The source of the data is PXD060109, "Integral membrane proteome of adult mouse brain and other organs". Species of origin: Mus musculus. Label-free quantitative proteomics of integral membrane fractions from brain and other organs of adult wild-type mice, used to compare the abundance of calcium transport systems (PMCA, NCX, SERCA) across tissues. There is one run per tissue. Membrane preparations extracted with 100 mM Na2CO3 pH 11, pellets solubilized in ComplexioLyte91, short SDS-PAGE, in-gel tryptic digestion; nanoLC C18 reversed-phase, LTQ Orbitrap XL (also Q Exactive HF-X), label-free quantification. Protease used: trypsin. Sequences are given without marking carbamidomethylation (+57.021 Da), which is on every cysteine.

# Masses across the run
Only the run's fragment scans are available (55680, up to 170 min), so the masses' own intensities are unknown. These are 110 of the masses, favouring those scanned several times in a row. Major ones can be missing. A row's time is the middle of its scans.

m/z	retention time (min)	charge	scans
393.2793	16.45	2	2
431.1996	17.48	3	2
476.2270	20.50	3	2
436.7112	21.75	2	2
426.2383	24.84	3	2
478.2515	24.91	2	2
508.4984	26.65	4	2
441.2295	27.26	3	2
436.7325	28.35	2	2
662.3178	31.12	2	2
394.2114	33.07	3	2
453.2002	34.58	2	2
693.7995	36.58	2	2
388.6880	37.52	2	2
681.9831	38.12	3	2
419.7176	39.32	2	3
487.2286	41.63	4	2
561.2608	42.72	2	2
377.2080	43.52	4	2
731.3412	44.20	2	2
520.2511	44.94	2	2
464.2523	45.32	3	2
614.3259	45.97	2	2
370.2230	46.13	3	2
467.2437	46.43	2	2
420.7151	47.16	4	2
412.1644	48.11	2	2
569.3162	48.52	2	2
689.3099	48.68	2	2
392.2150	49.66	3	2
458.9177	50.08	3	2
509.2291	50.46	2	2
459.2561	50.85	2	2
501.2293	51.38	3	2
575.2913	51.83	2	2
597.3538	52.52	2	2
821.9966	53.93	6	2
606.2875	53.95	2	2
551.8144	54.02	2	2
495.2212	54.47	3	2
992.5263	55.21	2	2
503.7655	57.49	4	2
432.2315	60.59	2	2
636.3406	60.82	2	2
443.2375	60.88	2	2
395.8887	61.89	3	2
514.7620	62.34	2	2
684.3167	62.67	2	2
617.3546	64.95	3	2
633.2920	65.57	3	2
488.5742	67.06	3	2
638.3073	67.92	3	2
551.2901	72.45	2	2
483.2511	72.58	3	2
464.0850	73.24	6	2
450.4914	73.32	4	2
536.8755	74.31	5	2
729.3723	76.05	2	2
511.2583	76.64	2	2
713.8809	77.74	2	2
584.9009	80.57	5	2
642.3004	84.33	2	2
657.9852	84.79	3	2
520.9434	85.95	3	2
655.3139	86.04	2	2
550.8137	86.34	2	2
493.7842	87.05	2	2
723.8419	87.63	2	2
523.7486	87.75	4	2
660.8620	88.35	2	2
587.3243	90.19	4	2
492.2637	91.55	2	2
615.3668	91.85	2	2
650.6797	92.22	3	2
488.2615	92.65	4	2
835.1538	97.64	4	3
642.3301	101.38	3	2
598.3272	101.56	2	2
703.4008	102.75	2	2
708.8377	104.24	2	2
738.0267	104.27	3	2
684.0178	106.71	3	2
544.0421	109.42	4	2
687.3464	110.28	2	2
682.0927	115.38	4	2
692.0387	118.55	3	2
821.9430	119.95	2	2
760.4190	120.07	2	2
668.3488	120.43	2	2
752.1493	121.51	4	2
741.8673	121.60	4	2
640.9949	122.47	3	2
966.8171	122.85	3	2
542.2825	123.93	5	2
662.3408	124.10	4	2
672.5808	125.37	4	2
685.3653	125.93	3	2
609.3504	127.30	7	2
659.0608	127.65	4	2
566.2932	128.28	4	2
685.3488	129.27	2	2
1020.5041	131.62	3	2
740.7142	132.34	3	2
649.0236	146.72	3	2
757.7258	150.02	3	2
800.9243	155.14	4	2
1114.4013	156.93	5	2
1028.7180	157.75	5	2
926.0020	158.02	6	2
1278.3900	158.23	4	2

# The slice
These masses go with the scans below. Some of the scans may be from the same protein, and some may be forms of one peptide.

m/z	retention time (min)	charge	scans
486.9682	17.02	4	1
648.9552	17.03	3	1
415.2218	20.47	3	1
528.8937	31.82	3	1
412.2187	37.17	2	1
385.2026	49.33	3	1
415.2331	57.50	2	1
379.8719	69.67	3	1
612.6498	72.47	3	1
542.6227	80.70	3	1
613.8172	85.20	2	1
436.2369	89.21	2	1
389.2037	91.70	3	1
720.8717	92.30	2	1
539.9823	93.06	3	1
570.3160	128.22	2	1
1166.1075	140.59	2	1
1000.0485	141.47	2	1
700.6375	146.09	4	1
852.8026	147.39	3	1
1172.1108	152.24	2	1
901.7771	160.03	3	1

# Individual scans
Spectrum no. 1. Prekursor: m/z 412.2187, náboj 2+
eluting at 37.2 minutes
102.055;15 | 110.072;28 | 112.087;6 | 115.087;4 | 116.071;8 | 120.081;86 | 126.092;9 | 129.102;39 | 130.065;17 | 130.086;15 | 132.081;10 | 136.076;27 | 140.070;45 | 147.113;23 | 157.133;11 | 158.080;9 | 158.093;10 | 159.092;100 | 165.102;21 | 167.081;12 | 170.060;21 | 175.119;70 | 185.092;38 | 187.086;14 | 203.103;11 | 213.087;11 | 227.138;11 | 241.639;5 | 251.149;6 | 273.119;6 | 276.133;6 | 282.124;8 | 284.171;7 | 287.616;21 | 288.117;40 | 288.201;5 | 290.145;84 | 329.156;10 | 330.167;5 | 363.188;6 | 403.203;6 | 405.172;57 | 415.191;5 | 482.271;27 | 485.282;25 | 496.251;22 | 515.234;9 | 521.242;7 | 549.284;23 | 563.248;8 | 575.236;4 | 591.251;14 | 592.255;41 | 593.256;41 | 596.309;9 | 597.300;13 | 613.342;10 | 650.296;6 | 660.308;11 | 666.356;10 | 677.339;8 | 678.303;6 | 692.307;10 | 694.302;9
Sequences that fit:
  [Formyl]-VVDPTHK - 85%
  anything else - 15%
Fragment annotation:
ion	m/z
imm H	110.072
y(1)-H2O	129.102
y(1)-NH3	130.086
y(1)	147.113
b(2)	227.138
y(4)^2+	241.639
y(2)	284.171
y(5)-H2O^2+	290.145
b(6)-H2O^2+	330.167
y(4)	482.271
y(5)	597.300

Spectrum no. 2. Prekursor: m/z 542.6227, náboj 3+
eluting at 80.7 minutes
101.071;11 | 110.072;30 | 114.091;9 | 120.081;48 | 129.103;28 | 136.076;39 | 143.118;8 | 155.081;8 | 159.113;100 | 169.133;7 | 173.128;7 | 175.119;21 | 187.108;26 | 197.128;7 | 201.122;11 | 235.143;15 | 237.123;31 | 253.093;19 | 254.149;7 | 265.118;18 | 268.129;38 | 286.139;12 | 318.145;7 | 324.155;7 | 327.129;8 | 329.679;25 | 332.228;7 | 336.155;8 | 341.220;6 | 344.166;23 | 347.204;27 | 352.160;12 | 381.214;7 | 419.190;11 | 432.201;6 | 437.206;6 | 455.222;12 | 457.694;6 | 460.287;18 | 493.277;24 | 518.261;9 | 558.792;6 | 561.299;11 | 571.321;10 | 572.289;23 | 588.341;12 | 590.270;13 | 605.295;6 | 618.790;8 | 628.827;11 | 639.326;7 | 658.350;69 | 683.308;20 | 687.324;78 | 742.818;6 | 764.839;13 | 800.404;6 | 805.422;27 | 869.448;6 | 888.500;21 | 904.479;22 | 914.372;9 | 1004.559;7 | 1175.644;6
Sequences that fit:
  SVTYATVVFPGGDKGK - 90%
Fragment annotation:
ion	m/z
imm F	120.081
y(1)-H2O	129.103
imm Y	136.076
a(2)	159.113
b(2)	187.108
int(TYA-H2O)	318.145
int(PGGD)	327.129
y(7)^2+	329.679
y(3)	332.228
int(TYA)	336.155
int(TYAT)	437.206
int(PGGDK)	455.222
y(10)-H2O^2+	493.277
y(6)	561.299
b(6)-H2O	605.295
y(7)	658.350
y(8)	805.422
y(9)	904.479
y(12)	1175.644

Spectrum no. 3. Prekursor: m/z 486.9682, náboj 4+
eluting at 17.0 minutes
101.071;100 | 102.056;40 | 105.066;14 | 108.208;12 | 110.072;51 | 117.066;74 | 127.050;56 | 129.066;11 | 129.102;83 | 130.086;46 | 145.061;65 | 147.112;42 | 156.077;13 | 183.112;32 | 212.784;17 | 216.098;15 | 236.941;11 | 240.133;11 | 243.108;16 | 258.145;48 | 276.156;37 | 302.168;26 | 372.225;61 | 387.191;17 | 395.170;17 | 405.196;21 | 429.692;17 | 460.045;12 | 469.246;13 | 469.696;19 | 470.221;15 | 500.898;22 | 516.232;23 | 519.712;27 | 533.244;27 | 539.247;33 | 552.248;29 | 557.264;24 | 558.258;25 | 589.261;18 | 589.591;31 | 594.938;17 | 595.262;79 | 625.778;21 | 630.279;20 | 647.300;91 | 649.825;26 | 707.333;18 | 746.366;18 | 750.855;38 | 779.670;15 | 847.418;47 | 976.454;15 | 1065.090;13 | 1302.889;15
Sequences that fit:
  GSQGDSDGKHETVNQEEK - 99%
Fragment annotation:
ion	m/z
imm Q	101.071
imm E	102.056
imm H	110.072
a(2)	117.066
b(2)-H2O	127.050
y(1)-H2O	129.102
y(1)-NH3	130.086
b(2)	145.061
y(1)	147.112
int(SQ)	216.098
int(NQ)	243.108
y(2)-H2O	258.145
y(2)	276.156
y(3)-H2O	387.191
y(3)	405.196
y(13)^3+	500.898
y(4)-NH3	516.232
y(14)^3+	539.247
y(9)^2+	557.264
y(15)^3+	558.258
y(5)-NH3	630.279
y(5)	647.300
y(11)^2+	649.825
y(12)^2+	707.333
y(6)	746.366
y(13)^2+	750.855
y(7)	847.418
y(8)	976.454

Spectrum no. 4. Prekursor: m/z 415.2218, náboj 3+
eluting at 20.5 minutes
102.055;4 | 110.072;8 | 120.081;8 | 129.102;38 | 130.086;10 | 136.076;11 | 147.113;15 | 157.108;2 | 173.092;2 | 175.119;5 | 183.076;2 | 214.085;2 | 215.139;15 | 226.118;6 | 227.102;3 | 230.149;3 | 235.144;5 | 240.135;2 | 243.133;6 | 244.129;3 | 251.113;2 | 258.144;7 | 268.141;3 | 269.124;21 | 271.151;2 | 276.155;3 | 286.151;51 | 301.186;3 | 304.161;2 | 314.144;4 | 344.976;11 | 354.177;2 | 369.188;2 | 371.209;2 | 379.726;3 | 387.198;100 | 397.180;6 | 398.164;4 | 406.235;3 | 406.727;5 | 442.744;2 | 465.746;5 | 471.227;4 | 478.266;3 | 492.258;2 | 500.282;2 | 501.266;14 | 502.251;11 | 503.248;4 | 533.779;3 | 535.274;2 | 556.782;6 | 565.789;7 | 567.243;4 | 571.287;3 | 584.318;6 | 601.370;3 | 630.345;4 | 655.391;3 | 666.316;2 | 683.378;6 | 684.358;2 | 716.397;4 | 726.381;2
Sequences that fit: no reliable match

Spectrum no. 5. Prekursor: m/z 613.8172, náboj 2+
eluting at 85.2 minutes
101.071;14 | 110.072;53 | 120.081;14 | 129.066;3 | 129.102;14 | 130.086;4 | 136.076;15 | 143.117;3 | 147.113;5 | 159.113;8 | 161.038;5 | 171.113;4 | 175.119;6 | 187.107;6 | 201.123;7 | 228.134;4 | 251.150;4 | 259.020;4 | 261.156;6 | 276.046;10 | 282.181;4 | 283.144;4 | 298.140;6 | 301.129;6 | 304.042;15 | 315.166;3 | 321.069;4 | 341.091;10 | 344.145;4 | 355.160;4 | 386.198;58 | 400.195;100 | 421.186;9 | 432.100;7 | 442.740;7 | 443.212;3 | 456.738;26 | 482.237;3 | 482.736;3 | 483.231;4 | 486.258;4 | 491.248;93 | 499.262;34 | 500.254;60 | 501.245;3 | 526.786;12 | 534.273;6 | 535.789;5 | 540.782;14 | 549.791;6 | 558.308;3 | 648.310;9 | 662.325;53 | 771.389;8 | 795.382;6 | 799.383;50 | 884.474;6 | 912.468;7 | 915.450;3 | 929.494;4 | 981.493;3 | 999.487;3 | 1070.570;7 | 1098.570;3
Sequences that fit: not identified

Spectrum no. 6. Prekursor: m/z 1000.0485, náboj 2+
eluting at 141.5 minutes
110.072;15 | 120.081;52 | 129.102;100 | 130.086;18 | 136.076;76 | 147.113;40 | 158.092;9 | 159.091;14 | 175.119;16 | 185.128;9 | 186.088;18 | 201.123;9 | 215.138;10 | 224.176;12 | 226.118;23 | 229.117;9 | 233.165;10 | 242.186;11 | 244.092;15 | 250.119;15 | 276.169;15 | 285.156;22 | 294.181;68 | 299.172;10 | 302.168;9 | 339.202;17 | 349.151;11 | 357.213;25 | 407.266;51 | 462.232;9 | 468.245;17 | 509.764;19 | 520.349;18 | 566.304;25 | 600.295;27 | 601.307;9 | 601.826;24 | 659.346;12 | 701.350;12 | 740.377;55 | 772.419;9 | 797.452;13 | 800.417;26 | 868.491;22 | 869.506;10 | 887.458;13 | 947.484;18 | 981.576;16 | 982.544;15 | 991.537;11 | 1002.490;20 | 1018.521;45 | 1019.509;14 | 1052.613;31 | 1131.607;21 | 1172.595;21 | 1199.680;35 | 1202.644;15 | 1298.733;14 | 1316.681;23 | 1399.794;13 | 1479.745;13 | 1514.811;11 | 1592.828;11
Sequences that fit:
  KLDQDTVFALANYILFK - 99%
Fragment annotation:
ion	m/z
imm F	120.081
y(1)-H2O	129.102
y(1)-NH3	130.086
imm Y	136.076
y(1)	147.113
int(AN-CO)	158.092
int(AL)	185.128
int(AN)	186.088
int(TV)	201.123
b(2)-H2O	224.176
int(LD)	229.117
b(2)	242.186
int(DQ)	244.092
y(2)-H2O	276.169
y(2)	294.181
int(LAN)	299.172
b(3)-H2O	339.202
int(ANY)	349.151
b(3)	357.213
y(3)	407.266
int(LANY)	462.232
b(4)-NH3	468.245
b(9)^2+	509.764
y(4)	520.349
b(10)^2+	566.304
b(5)	600.295
b(11)^2+	601.826
b(6)	701.350
b(13)^2+	740.377
a(7)	772.419
y(6)	797.452
b(7)	800.417
y(7)	868.491
b(8)	947.484
y(8)	981.576
precursor-NH3^2+	991.537
b(9)	1018.521
y(9)	1052.613
b(10)	1131.607
y(10)	1199.680
b(11)	1202.644
b(12)	1316.681
y(12)	1399.794
b(13)	1479.745
y(13)	1514.811
b(14)	1592.828

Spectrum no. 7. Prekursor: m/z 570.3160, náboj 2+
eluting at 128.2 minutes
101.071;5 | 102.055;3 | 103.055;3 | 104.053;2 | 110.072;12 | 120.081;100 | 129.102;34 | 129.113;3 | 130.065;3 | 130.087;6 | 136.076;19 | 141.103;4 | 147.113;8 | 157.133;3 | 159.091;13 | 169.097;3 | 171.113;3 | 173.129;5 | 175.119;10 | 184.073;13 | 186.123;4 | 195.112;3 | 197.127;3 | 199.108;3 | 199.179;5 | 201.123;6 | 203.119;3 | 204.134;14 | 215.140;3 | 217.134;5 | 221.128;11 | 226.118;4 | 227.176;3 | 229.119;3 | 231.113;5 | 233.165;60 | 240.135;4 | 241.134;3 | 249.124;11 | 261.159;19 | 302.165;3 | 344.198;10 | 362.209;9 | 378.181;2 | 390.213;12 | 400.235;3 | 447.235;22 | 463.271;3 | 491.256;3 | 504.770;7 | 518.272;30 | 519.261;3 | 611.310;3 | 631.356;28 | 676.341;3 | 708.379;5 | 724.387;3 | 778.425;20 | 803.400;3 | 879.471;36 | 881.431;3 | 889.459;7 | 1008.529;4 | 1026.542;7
Sequences that fit:
  LFTFIAGWGK - 99%
Fragment annotation:
ion	m/z
imm F	120.081
y(1)-H2O	129.102
y(1)-NH3	130.087
y(1)	147.113
imm W	159.091
y(2)-H2O	186.123
y(2)	204.134
int(FT-CO)	221.128
int(FT-H2O)	231.113
a(2)	233.165
int(FT)	249.124
b(2)	261.159
b(3)-H2O	344.198
b(3)	362.209
y(3)	390.213
y(4)	447.235
y(9)-H2O^2+	504.770
y(5)	518.272
y(6)	631.356
y(7)	778.425
y(8)	879.471
y(9)-H2O	1008.529
y(9)	1026.542

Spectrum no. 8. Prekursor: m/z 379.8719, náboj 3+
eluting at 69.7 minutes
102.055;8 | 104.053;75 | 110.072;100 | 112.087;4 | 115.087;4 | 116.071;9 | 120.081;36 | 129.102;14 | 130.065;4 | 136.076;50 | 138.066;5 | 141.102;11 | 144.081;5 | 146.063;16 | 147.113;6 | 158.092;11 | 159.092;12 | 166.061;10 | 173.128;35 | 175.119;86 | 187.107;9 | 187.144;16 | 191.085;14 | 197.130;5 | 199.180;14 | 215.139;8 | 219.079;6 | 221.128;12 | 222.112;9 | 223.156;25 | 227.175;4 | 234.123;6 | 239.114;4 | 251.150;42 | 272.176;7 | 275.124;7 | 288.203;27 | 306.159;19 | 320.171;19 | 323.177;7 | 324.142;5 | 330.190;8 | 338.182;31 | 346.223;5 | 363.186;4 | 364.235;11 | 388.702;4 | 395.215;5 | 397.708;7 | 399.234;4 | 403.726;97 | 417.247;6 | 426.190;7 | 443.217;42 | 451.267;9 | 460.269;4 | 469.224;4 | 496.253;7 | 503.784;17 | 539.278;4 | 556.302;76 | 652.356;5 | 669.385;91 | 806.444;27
Sequences that fit:
  MSIHLIHMR - 99%
Fragment annotation:
ion	m/z
imm M	104.053
imm H	110.072
imm R-NH3	112.087
y(1)-NH3	158.092
y(1)	175.119
a(2)	191.085
int(LI-CO)	199.180
b(2)	219.079
y(3)^2+	222.112
int(IH-CO)	223.156
int(LI)	227.175
int(IH)	251.150
y(2)	306.159
int(SIH-H2O)	320.171
int(SIH)	338.182
int(IHL)	364.235
y(6)-NH3^2+	395.215
y(6)^2+	403.726
y(3)-NH3	426.190
y(3)	443.217
int(SIHL)	451.267
y(7)^2+	460.269
b(4)	469.224
y(8)^2+	503.784
y(4)-NH3	539.278
y(4)	556.302
y(5)-NH3	652.356
y(5)	669.385
y(6)	806.444

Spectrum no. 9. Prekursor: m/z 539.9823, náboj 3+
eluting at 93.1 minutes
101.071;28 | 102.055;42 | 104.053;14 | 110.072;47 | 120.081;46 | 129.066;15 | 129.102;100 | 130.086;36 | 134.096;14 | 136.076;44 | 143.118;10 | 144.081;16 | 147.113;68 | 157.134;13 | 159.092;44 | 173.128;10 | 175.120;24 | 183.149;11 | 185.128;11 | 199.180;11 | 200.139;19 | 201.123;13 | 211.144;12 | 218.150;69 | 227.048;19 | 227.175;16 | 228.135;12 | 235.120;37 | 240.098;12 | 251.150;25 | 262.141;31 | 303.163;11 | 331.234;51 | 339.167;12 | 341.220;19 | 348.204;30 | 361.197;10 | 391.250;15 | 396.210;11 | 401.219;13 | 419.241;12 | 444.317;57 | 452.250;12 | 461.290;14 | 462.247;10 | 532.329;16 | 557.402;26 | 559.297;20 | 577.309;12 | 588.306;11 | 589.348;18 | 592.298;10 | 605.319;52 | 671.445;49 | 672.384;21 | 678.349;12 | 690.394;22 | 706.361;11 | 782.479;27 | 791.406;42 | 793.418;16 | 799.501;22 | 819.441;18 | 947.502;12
Sequences that fit:
  LPHLAGTEQNLLLAK - 99%
Fragment annotation:
ion	m/z
imm Q	101.071
imm E	102.055
imm H	110.072
int(AG)	129.066
y(1)-H2O	129.102
y(1)-NH3	130.086
y(1)	147.113
int(LA-CO)	157.134
a(2)	183.149
int(LA)	185.128
int(LL-CO)	199.180
y(2)-H2O	200.139
y(2)-NH3	201.123
b(2)	211.144
y(2)	218.150
int(LL)	227.175
int(NL)	228.135
int(PH)	235.120
int(HL)	251.150
y(3)	331.234
int(NLL)	341.220
b(3)	348.204
b(8)-H2O^2+	401.219
int(PHLA)	419.241
y(4)	444.317
b(4)	461.290
b(5)	532.329
y(5)	557.402
int(PHLAGT)	577.309
b(6)	589.348
y(6)	671.445
b(7)-H2O	672.384
b(7)	690.394
y(7)-NH3	782.479
y(7)	799.501
b(8)	819.441
b(9)	947.502

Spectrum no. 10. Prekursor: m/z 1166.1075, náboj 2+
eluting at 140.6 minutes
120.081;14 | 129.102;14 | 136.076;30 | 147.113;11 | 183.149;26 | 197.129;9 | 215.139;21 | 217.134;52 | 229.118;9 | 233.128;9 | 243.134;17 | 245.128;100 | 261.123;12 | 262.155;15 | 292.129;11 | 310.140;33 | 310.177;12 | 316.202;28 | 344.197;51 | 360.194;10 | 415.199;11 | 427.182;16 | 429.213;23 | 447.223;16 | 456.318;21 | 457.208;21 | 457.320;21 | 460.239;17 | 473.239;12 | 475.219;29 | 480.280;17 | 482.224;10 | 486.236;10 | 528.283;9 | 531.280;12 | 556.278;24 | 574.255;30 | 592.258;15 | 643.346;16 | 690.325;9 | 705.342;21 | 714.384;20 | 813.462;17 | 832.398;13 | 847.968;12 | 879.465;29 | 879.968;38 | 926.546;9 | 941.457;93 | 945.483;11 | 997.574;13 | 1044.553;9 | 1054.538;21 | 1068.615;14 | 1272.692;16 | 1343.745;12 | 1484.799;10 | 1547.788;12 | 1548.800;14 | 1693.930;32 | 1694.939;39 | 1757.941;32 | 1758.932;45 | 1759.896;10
Sequences that fit:
  ETPFVPIGM[Oxidation]AGFAAIVAYGLYK - 99%
Fragment annotation:
ion	m/z
imm F	120.081
y(1)-H2O	129.102
imm Y	136.076
y(1)	147.113
int(AYG)	292.129
b(3)-H2O	310.140
y(2)	310.177
int(PFV)	344.197
int(PIGM[Oxidation])	415.199
a(4)	447.223
b(4)-H2O	457.208
b(4)	475.219
y(4)	480.280
int(PIGM[Oxidation]A)	486.236
b(5)-H2O	556.278
y(5)	643.346
y(6)	714.384
y(7)	813.462
y(17)^2+	879.465
y(17)^2+ M+1	879.968
y(8)	926.546
y(9)	997.574
y(10)	1068.615
y(12)	1272.692
y(13)	1343.745
y(15)	1547.788
y(15) M+1	1548.800
y(17)-CH4SO	1693.930
y(17)-CH4SO M+1	1694.939
y(17)	1757.941
y(17) M+1	1758.932

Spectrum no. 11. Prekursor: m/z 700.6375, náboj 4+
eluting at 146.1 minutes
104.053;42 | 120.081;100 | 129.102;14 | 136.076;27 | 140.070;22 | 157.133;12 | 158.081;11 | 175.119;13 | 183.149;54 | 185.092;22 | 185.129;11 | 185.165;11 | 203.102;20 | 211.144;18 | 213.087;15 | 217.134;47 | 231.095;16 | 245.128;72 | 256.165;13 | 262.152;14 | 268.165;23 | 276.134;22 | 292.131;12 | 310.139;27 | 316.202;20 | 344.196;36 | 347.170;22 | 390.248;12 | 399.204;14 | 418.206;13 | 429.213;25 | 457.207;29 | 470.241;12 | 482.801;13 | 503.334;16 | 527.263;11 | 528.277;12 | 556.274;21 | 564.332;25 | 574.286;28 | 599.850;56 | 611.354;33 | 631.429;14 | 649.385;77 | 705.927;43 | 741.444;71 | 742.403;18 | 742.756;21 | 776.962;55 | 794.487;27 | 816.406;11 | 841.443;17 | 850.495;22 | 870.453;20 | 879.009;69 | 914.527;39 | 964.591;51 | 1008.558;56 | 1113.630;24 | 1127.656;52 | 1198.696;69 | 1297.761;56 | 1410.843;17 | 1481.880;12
Sequences that fit:
  ETPFVPIGMAGFAAIVAYGLYKLKSR - 99%
Fragment annotation:
ion	m/z
imm M	104.053
imm F	120.081
imm Y	136.076
int(AI-CO)	157.133
y(1)	175.119
int(AI)	185.129
a(2)	203.102
y(5)^3+	211.144
b(2)-H2O	213.087
b(2)	231.095
y(2)-NH3	245.128
int(AAI)	256.165
y(2)	262.152
int(PIG)	268.165
int(AGF)	276.134
int(AYG)	292.131
b(3)-H2O	310.139
int(PFV)	344.196
int(AGFA)	347.170
y(3)	390.248
int(PIGM)	399.204
b(4)-H2O	457.207
int(PIGMA)	470.241
y(8)^2+	482.801
y(4)	503.334
int(PIGMAG)	527.263
b(5)-H2O	556.274
y(9)^2+	564.332
b(5)	574.286
y(10)^2+	599.850
int(PFVPIG)	611.354
y(5)	631.429
y(11)^2+	649.385
y(12)^2+	705.927
y(13)^2+	741.444
y(21)^3+	742.756
y(14)^2+	776.962
y(6)	794.487
b(8)	841.443
y(15)^2+	850.495
y(16)^2+	879.009
y(17)^2+	914.527
y(8)	964.591
y(19)^2+	1008.558
y(21)^2+	1113.630
y(9)	1127.656
y(10)	1198.696
y(11)	1297.761
y(12)	1410.843
y(13)	1481.880

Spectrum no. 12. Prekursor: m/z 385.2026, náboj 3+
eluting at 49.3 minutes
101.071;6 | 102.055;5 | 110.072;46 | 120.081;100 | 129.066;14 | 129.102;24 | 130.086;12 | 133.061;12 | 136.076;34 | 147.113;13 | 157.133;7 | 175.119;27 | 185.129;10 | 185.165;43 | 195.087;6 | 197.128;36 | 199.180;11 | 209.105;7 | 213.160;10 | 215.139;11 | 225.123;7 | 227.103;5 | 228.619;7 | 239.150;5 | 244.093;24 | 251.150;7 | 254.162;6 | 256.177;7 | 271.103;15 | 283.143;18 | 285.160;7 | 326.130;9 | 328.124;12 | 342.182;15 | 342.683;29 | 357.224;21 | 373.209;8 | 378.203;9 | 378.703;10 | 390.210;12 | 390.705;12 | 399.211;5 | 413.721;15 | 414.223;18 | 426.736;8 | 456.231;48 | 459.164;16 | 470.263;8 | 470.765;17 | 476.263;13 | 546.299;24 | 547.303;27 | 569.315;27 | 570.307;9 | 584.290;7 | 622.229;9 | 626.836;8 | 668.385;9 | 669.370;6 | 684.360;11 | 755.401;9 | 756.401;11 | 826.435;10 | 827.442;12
Sequences that fit:
  EIDQVIGSHR - 98%
Fragment annotation:
ion	m/z
imm Q	101.071
a(1)	102.055
imm H	110.072
y(1)	175.119
a(2)	215.139
b(2)-H2O	225.123
y(4)^2+	228.619
y(5)^2+	285.160
y(7)-NH3^2+	390.210
y(3)	399.211
y(4)	456.231
y(5)	569.315
y(6)	668.385
b(7)	755.401

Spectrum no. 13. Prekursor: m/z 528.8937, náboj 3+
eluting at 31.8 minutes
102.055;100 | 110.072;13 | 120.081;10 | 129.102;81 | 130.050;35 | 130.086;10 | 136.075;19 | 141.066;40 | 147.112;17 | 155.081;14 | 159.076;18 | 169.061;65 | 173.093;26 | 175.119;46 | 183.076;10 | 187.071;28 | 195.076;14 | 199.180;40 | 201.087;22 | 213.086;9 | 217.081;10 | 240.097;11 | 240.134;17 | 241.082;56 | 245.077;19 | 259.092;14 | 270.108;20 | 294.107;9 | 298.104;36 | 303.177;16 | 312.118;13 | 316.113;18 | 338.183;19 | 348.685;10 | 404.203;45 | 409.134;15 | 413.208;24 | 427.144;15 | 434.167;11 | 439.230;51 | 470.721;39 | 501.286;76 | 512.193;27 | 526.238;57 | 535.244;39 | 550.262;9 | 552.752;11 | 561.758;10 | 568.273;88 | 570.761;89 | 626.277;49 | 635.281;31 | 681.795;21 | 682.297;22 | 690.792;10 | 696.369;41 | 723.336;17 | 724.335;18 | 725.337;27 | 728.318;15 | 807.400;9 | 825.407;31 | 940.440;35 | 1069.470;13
Sequences that fit:
  EGEEAEDEKETYR - 99%
Fragment annotation:
ion	m/z
a(1)	102.055
imm Y	136.075
a(2)	159.076
b(2)-H2O	169.061
int(EA-CO)	173.093
y(1)	175.119
int(EA-H2O)	183.076
b(2)	187.071
int(EA)	201.087
int(ED-CO)	217.081
int(EE-H2O)	241.082
int(ED)	245.077
int(EE)	259.092
b(3)-H2O	298.104
b(3)	316.113
y(2)	338.183
y(5)^2+	348.685
y(6)-H2O^2+	404.203
y(6)^2+	413.208
b(4)-H2O	427.144
y(3)	439.230
y(7)^2+	470.721
y(8)-H2O^2+	526.238
y(8)^2+	535.244
y(4)-H2O	550.262
y(9)-H2O^2+	561.758
y(4)	568.273
y(9)^2+	570.761
y(10)-H2O^2+	626.277
y(10)^2+	635.281
y(11)-H2O^2+	690.792
y(5)	696.369
y(12)^2+	728.318
y(6)-H2O	807.400
y(6)	825.407
y(7)	940.440
y(8)	1069.470

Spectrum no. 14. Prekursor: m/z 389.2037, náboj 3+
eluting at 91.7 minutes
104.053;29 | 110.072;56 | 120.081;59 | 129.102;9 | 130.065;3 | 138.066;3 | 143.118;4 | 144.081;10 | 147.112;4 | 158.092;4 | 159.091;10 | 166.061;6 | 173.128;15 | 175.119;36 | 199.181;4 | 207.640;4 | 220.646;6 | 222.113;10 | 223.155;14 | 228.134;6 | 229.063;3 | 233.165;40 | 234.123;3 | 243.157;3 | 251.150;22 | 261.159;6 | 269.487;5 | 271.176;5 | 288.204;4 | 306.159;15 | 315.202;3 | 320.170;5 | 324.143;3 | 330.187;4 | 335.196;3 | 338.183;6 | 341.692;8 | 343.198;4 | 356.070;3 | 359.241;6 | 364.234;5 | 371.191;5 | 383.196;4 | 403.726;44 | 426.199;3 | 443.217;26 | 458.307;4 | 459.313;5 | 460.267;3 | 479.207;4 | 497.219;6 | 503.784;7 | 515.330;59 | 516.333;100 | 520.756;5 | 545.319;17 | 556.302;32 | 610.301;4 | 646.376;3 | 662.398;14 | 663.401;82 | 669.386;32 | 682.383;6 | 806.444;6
Compared with scan 8, the neutral mass is about 28.00 Da heavier. Shared peaks include scan 8's y(3), y(3)^2+, y(4), y(5), y(6), y(6)^2+, y(7)^2+ and y(8)^2+. Moved by the same mass: scan 8's b(4) to 497.219.
Sequences that fit:
  [Formyl]-MSIHLIHMR - 80%
  MS[Formyl]IHLIHMR - 5%
  anything else - 15%
Fragment annotation for the leading candidate:
ion	m/z
imm M	104.053
imm H	110.072
y(1)-NH3	158.092
y(1)	175.119
y(3)^2+	222.113
b(2)-H2O	229.063
y(6)^3+	269.487
y(2)	306.159
int(SIH-H2O)	320.170
y(5)^2+	335.196
int(SIH)	338.183
int(IHL)	364.234
precursor-H2O^3+	383.196
y(6)^2+	403.726
y(3)	443.217
y(7)^2+	460.267
b(4)-H2O	479.207
b(4)	497.219
y(8)^2+	503.784
y(4)	556.302
b(5)	610.301
y(5)	669.386
y(6)	806.444

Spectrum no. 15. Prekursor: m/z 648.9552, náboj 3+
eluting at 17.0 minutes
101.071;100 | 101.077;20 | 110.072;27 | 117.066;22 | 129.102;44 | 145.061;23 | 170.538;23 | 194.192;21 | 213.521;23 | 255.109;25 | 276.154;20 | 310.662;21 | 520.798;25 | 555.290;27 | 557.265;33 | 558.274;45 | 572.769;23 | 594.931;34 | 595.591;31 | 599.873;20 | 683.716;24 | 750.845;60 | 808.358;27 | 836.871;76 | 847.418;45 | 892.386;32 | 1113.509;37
Same neutral mass as scan 3, at another charge and at about the same time. Recurring here: scan 3's b(2), y(2), y(7), y(9)^2+ and y(13)^2+.
Sequences that fit:
  GSQGDSDGKHETVNQEEK - 90%
Fragment annotation:
ion	m/z
imm Q	101.071
imm H	110.072
a(2)	117.066
y(1)-H2O	129.102
b(2)	145.061
b(3)-H2O	255.109
y(2)	276.154
y(9)^2+	557.265
y(13)^2+	750.845
y(14)^2+	808.358
y(15)^2+	836.871
y(7)	847.418
y(16)-NH3^2+	892.386
y(9)	1113.509

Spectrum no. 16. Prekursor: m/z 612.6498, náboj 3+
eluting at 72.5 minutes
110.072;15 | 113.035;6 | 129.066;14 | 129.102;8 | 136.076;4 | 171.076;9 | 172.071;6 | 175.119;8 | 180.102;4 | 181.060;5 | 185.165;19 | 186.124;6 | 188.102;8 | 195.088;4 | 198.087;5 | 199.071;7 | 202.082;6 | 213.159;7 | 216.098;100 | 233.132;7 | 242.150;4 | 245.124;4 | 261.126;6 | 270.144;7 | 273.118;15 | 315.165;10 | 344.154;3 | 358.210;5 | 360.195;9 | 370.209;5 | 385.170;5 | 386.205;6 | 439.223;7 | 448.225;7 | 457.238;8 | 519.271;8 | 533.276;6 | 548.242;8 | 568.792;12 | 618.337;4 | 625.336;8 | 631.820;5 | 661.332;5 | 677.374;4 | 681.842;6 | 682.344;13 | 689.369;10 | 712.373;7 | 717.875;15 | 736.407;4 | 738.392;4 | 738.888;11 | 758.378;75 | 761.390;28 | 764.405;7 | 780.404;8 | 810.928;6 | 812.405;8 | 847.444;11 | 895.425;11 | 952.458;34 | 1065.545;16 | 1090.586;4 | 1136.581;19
Sequences that fit: no reliable match

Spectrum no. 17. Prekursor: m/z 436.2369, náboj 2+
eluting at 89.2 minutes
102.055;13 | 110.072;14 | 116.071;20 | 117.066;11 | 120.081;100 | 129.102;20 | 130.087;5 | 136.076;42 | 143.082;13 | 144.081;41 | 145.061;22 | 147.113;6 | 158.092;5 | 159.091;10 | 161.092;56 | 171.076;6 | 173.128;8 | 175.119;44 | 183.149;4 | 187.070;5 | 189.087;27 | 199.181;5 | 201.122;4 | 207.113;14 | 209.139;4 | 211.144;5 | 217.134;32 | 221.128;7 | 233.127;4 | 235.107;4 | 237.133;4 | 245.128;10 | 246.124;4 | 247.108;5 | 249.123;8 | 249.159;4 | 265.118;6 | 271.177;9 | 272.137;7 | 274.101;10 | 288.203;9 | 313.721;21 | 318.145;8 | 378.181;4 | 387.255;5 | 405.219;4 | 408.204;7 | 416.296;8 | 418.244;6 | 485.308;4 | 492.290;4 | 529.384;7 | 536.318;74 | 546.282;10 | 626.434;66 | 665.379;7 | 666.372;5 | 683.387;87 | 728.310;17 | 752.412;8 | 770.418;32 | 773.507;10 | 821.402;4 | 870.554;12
Sequences that fit:
  TSFTFLR - 90%
Fragment annotation:
ion	m/z
imm F	120.081
y(1)-NH3	158.092
a(2)	161.092
b(2)-H2O	171.076
y(1)	175.119
b(2)	189.087
int(SF-CO)	207.113
int(FT-CO)	221.128
int(SF)	235.107
int(FT)	249.123
y(2)-NH3	271.177
y(2)	288.203
b(3)-H2O	318.145
y(3)-NH3	418.244
y(4)	536.318
y(5)-H2O	665.379
y(5)	683.387
y(6)-H2O	752.412
y(6)	770.418

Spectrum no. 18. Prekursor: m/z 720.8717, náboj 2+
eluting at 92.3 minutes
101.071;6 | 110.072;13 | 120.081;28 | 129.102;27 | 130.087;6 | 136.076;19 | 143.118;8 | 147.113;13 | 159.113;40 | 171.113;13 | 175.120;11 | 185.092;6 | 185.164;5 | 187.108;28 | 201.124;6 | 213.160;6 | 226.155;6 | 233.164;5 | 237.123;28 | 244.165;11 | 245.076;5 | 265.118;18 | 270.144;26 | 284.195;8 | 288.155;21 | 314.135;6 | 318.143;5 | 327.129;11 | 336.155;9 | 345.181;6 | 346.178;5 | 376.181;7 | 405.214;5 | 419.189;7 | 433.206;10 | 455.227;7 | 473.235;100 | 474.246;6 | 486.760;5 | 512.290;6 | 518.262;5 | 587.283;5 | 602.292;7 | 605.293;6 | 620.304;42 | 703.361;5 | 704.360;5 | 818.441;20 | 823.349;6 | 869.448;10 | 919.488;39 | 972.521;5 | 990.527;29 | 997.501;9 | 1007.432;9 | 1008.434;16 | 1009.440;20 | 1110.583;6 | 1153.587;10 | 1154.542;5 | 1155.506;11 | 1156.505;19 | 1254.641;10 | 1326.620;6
Compared with scan 2, the neutral mass is about 185.12 Da lighter. Recurring here: scan 2's b(2). Moved by the same mass: that scan's y(3) to 147.113 (y(1) here), y(6) to 376.181 (y(4) here), y(7) to 473.235 (y(5) here), y(8) to 620.304 (y(6) here), y(12) to 990.527 (y(10) here).
Sequences that fit:
  SVTYATVVFPGGDK - 99%
Fragment annotation:
ion	m/z
imm F	120.081
y(1)-H2O	129.102
y(1)-NH3	130.087
imm Y	136.076
y(1)	147.113
a(2)	159.113
b(2)	187.108
int(VT)	201.124
int(TY-CO)	237.123
int(TY)	265.118
b(3)-H2O	270.144
b(3)	288.155
int(TYA-H2O)	318.143
int(PGGD)	327.129
int(TYA)	336.155
y(4)	376.181
b(4)-H2O	433.206
y(5)-H2O	455.227
y(5)	473.235
y(10)-H2O^2+	486.760
y(6)-H2O	602.292
b(6)-H2O	605.293
y(6)	620.304
b(7)-H2O	704.360
y(8)	818.441
y(9)	919.488
y(10)-H2O	972.521
y(10)	990.527
y(11)	1153.587
y(12)	1254.641

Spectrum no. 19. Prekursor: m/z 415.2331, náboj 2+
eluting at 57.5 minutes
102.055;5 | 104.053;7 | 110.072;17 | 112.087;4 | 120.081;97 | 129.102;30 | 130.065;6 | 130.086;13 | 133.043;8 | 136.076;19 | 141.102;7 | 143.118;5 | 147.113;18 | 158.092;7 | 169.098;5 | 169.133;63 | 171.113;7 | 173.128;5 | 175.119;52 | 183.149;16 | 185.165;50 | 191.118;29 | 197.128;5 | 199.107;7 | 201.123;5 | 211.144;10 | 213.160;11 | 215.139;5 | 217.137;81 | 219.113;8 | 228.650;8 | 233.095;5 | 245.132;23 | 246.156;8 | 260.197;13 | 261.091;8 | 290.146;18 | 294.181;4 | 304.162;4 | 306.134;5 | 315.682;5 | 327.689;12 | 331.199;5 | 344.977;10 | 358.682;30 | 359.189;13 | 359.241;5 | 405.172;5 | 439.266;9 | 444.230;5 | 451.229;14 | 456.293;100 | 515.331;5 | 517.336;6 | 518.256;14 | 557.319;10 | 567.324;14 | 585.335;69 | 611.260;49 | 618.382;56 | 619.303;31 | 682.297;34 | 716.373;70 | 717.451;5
Sequences that fit:
  IMEPLAR - 99%
Fragment annotation:
ion	m/z
imm E	102.055
imm M	104.053
imm R-NH3	112.087
y(1)-NH3	158.092
y(1)	175.119
a(2)	217.137
y(4)^2+	228.650
b(2)	245.132
y(2)	246.156
y(3)	359.241
y(4)-NH3	439.266
y(4)	456.293
y(5)-H2O	567.324
y(5)	585.335
y(6)	716.373

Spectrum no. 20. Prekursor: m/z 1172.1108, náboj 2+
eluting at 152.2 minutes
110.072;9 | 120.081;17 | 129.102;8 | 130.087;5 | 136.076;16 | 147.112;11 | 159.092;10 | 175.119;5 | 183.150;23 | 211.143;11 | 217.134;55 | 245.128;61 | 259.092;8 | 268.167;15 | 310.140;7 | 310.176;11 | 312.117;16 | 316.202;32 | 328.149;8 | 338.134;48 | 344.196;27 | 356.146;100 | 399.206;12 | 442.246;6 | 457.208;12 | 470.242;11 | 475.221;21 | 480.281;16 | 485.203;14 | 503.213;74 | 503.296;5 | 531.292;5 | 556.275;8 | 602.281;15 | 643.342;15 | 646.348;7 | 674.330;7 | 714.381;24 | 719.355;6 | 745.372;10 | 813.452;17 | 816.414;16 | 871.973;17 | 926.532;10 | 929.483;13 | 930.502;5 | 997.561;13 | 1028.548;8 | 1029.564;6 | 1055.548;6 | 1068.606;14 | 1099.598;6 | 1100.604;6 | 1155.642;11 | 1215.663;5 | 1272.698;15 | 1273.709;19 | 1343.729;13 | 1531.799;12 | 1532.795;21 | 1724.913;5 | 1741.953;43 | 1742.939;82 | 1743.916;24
Compared with scan 10, the neutral mass is about 12.01 Da heavier. Recurring here: that scan's y(5), y(6), y(7), y(8), y(9), y(10), y(12) and y(13).
Sequences that fit:
  [Formyl]-ETPFVPIGMAGFAAIVAYGLYK - 90%
Fragment annotation:
ion	m/z
imm F	120.081
y(1)-H2O	129.102
y(1)-NH3	130.087
imm Y	136.076
y(1)	147.112
int(PI-CO)	183.150
int(PI)	211.143
int(PF-CO)	217.134
int(PF)	245.128
b(2)	259.092
int(PIG)	268.167
y(2)	310.176
a(3)	328.149
b(3)-H2O	338.134
int(PFV)	344.196
b(3)	356.146
int(PIGM)	399.206
int(PIGMA)	470.242
a(4)	475.221
y(4)	480.281
b(4)-H2O	485.203
b(4)	503.213
b(5)	602.281
y(5)	643.342
y(6)	714.381
y(7)	813.452
y(8)	926.532
y(9)	997.561
y(10)	1068.606
y(11)	1215.663
y(12)	1272.698
y(12) M+1	1273.709
y(13)	1343.729
y(15)	1531.799
y(15) M+1	1532.795
y(17)-NH3	1724.913

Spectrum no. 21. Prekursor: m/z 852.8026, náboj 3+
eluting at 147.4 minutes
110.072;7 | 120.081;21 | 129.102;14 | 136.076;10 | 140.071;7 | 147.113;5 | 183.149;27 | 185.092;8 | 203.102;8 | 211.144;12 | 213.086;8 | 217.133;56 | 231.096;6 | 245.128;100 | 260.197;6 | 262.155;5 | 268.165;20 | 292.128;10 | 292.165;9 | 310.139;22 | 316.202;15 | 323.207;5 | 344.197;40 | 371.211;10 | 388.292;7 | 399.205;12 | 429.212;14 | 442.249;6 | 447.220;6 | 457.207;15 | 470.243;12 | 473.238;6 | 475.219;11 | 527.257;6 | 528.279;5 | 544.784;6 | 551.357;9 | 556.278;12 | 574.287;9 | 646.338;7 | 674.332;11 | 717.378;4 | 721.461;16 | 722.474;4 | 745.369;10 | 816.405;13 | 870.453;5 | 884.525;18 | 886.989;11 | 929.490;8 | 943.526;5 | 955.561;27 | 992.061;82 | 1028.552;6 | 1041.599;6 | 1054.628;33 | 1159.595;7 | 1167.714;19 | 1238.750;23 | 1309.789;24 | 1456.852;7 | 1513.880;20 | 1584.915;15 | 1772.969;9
Compared with scan 11, the neutral mass is about 243.13 Da lighter. Shared peaks include scan 11's b(2) and b(5). Moved by the same mass: that scan's y(3) to 147.113 (y(1) here), y(4) to 260.197 (y(2) here), y(5) to 388.292 (y(3) here), y(6) to 551.357 (y(4) here), y(8) to 721.461 (y(6) here).
Sequences that fit:
  ETPFVPIGMAGFAAIVAYGLYKLK - 99%
Fragment annotation:
ion	m/z
imm F	120.081
y(1)-H2O	129.102
imm Y	136.076
y(1)	147.113
int(PI-CO)	183.149
a(2)	203.102
int(PI)	211.144
b(2)-H2O	213.086
int(PF-CO)	217.133
b(2)	231.096
int(PF)	245.128
y(2)	260.197
int(PIG)	268.165
int(AYG)	292.128
int(YK)	292.165
b(3)-H2O	310.139
int(PFV)	344.197
y(3)	388.292
int(PIGM)	399.205
a(4)	447.220
b(4)-H2O	457.207
int(PIGMA)	470.243
b(4)	475.219
y(4)	551.357
b(5)-H2O	556.278
b(5)	574.287
y(6)	721.461
y(7)	884.525
y(17)^2+	886.989
y(18)^2+	943.526
y(8)	955.561
y(19)^2+	992.061
y(20)^2+	1041.599
y(9)	1054.628
y(10)	1167.714
y(11)	1238.750
y(12)	1309.789
y(13)	1456.852
y(14)	1513.880
y(15)	1584.915
y(17)	1772.969

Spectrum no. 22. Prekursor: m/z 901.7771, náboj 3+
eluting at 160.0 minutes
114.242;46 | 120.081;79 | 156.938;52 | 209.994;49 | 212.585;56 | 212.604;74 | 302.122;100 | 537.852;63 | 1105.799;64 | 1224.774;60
Sequences that fit:
  [Acetyl]-AADESSADTLRLQFKAM[Oxidation]QELQHR - 55%
  anything else - 45%
Fragment annotation:
ion	m/z
imm F	120.081

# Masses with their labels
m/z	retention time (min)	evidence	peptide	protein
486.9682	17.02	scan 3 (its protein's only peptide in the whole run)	GSQGDSDGKHETVNQEEK	Efnb1 (rests on one peptide)
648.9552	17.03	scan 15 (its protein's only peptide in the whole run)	GSQGDSDGKHETVNQEEK	Efnb1 (rests on one peptide)
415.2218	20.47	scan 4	unknown	-
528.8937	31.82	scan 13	EGEEAEDEKETYR	Treml1
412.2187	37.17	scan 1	[Formyl]-VVDPTHK	Serpina1a (or a close relative)
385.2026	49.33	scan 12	EIDQVIGSHR	Cyp2b10 (or a close relative)
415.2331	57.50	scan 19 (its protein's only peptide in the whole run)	IMEPLAR	Cebpzos (rests on one peptide)
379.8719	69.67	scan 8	MSIHLIHMR	Higd1a
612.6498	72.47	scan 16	unknown	-
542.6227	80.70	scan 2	SVTYATVVFPGGDKGK	Treml1
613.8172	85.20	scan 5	unknown	-
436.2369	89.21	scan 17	TSFTFLR	Pdk2
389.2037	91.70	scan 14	[Formyl]-MSIHLIHMR (site uncertain)	Higd1a
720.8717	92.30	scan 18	SVTYATVVFPGGDK	Treml1
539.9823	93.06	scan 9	LPHLAGTEQNLLLAK	Naalad2
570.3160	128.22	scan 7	LFTFIAGWGK	Aqp7
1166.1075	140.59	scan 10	ETPFVPIGM[Oxidation]AGFAAIVAYGLYK	Higd1a
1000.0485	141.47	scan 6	KLDQDTVFALANYILFK	Serpina1a (or a close relative)
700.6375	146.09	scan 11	ETPFVPIGMAGFAAIVAYGLYKLKSR	Higd1a
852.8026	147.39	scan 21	ETPFVPIGMAGFAAIVAYGLYKLK	Higd1a
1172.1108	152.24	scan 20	[Formyl]-ETPFVPIGMAGFAAIVAYGLYK	Higd1a
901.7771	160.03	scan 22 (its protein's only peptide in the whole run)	[Acetyl]-AADESSADTLRLQFKAM[Oxidation]QELQHR (uncertain)	Ccdc13, if the peptide is right (rests on one peptide)

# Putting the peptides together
- Scans 1 and 6: 2 peptides of Alpha-1-antitrypsin 1-1 (Serpina1a, P07758). These scans cover residues 193-209 and 407-413 of its 413 residues. Each could also come from a close relative.
- Scans 2, 13 and 18: 3 peptides of Trem-like transcript 1 protein (Treml1, Q8K558). These scans cover residues 132-144 and 283-298 of its 317 residues.
- Scans 8, 10, 11, 14, 20 and 21: 4 peptides of HIG1 domain family member 1A, mitochondrial (Higd1a, Q9JLR9). These scans cover residues 26-51 and 56-64 of its 95 residues.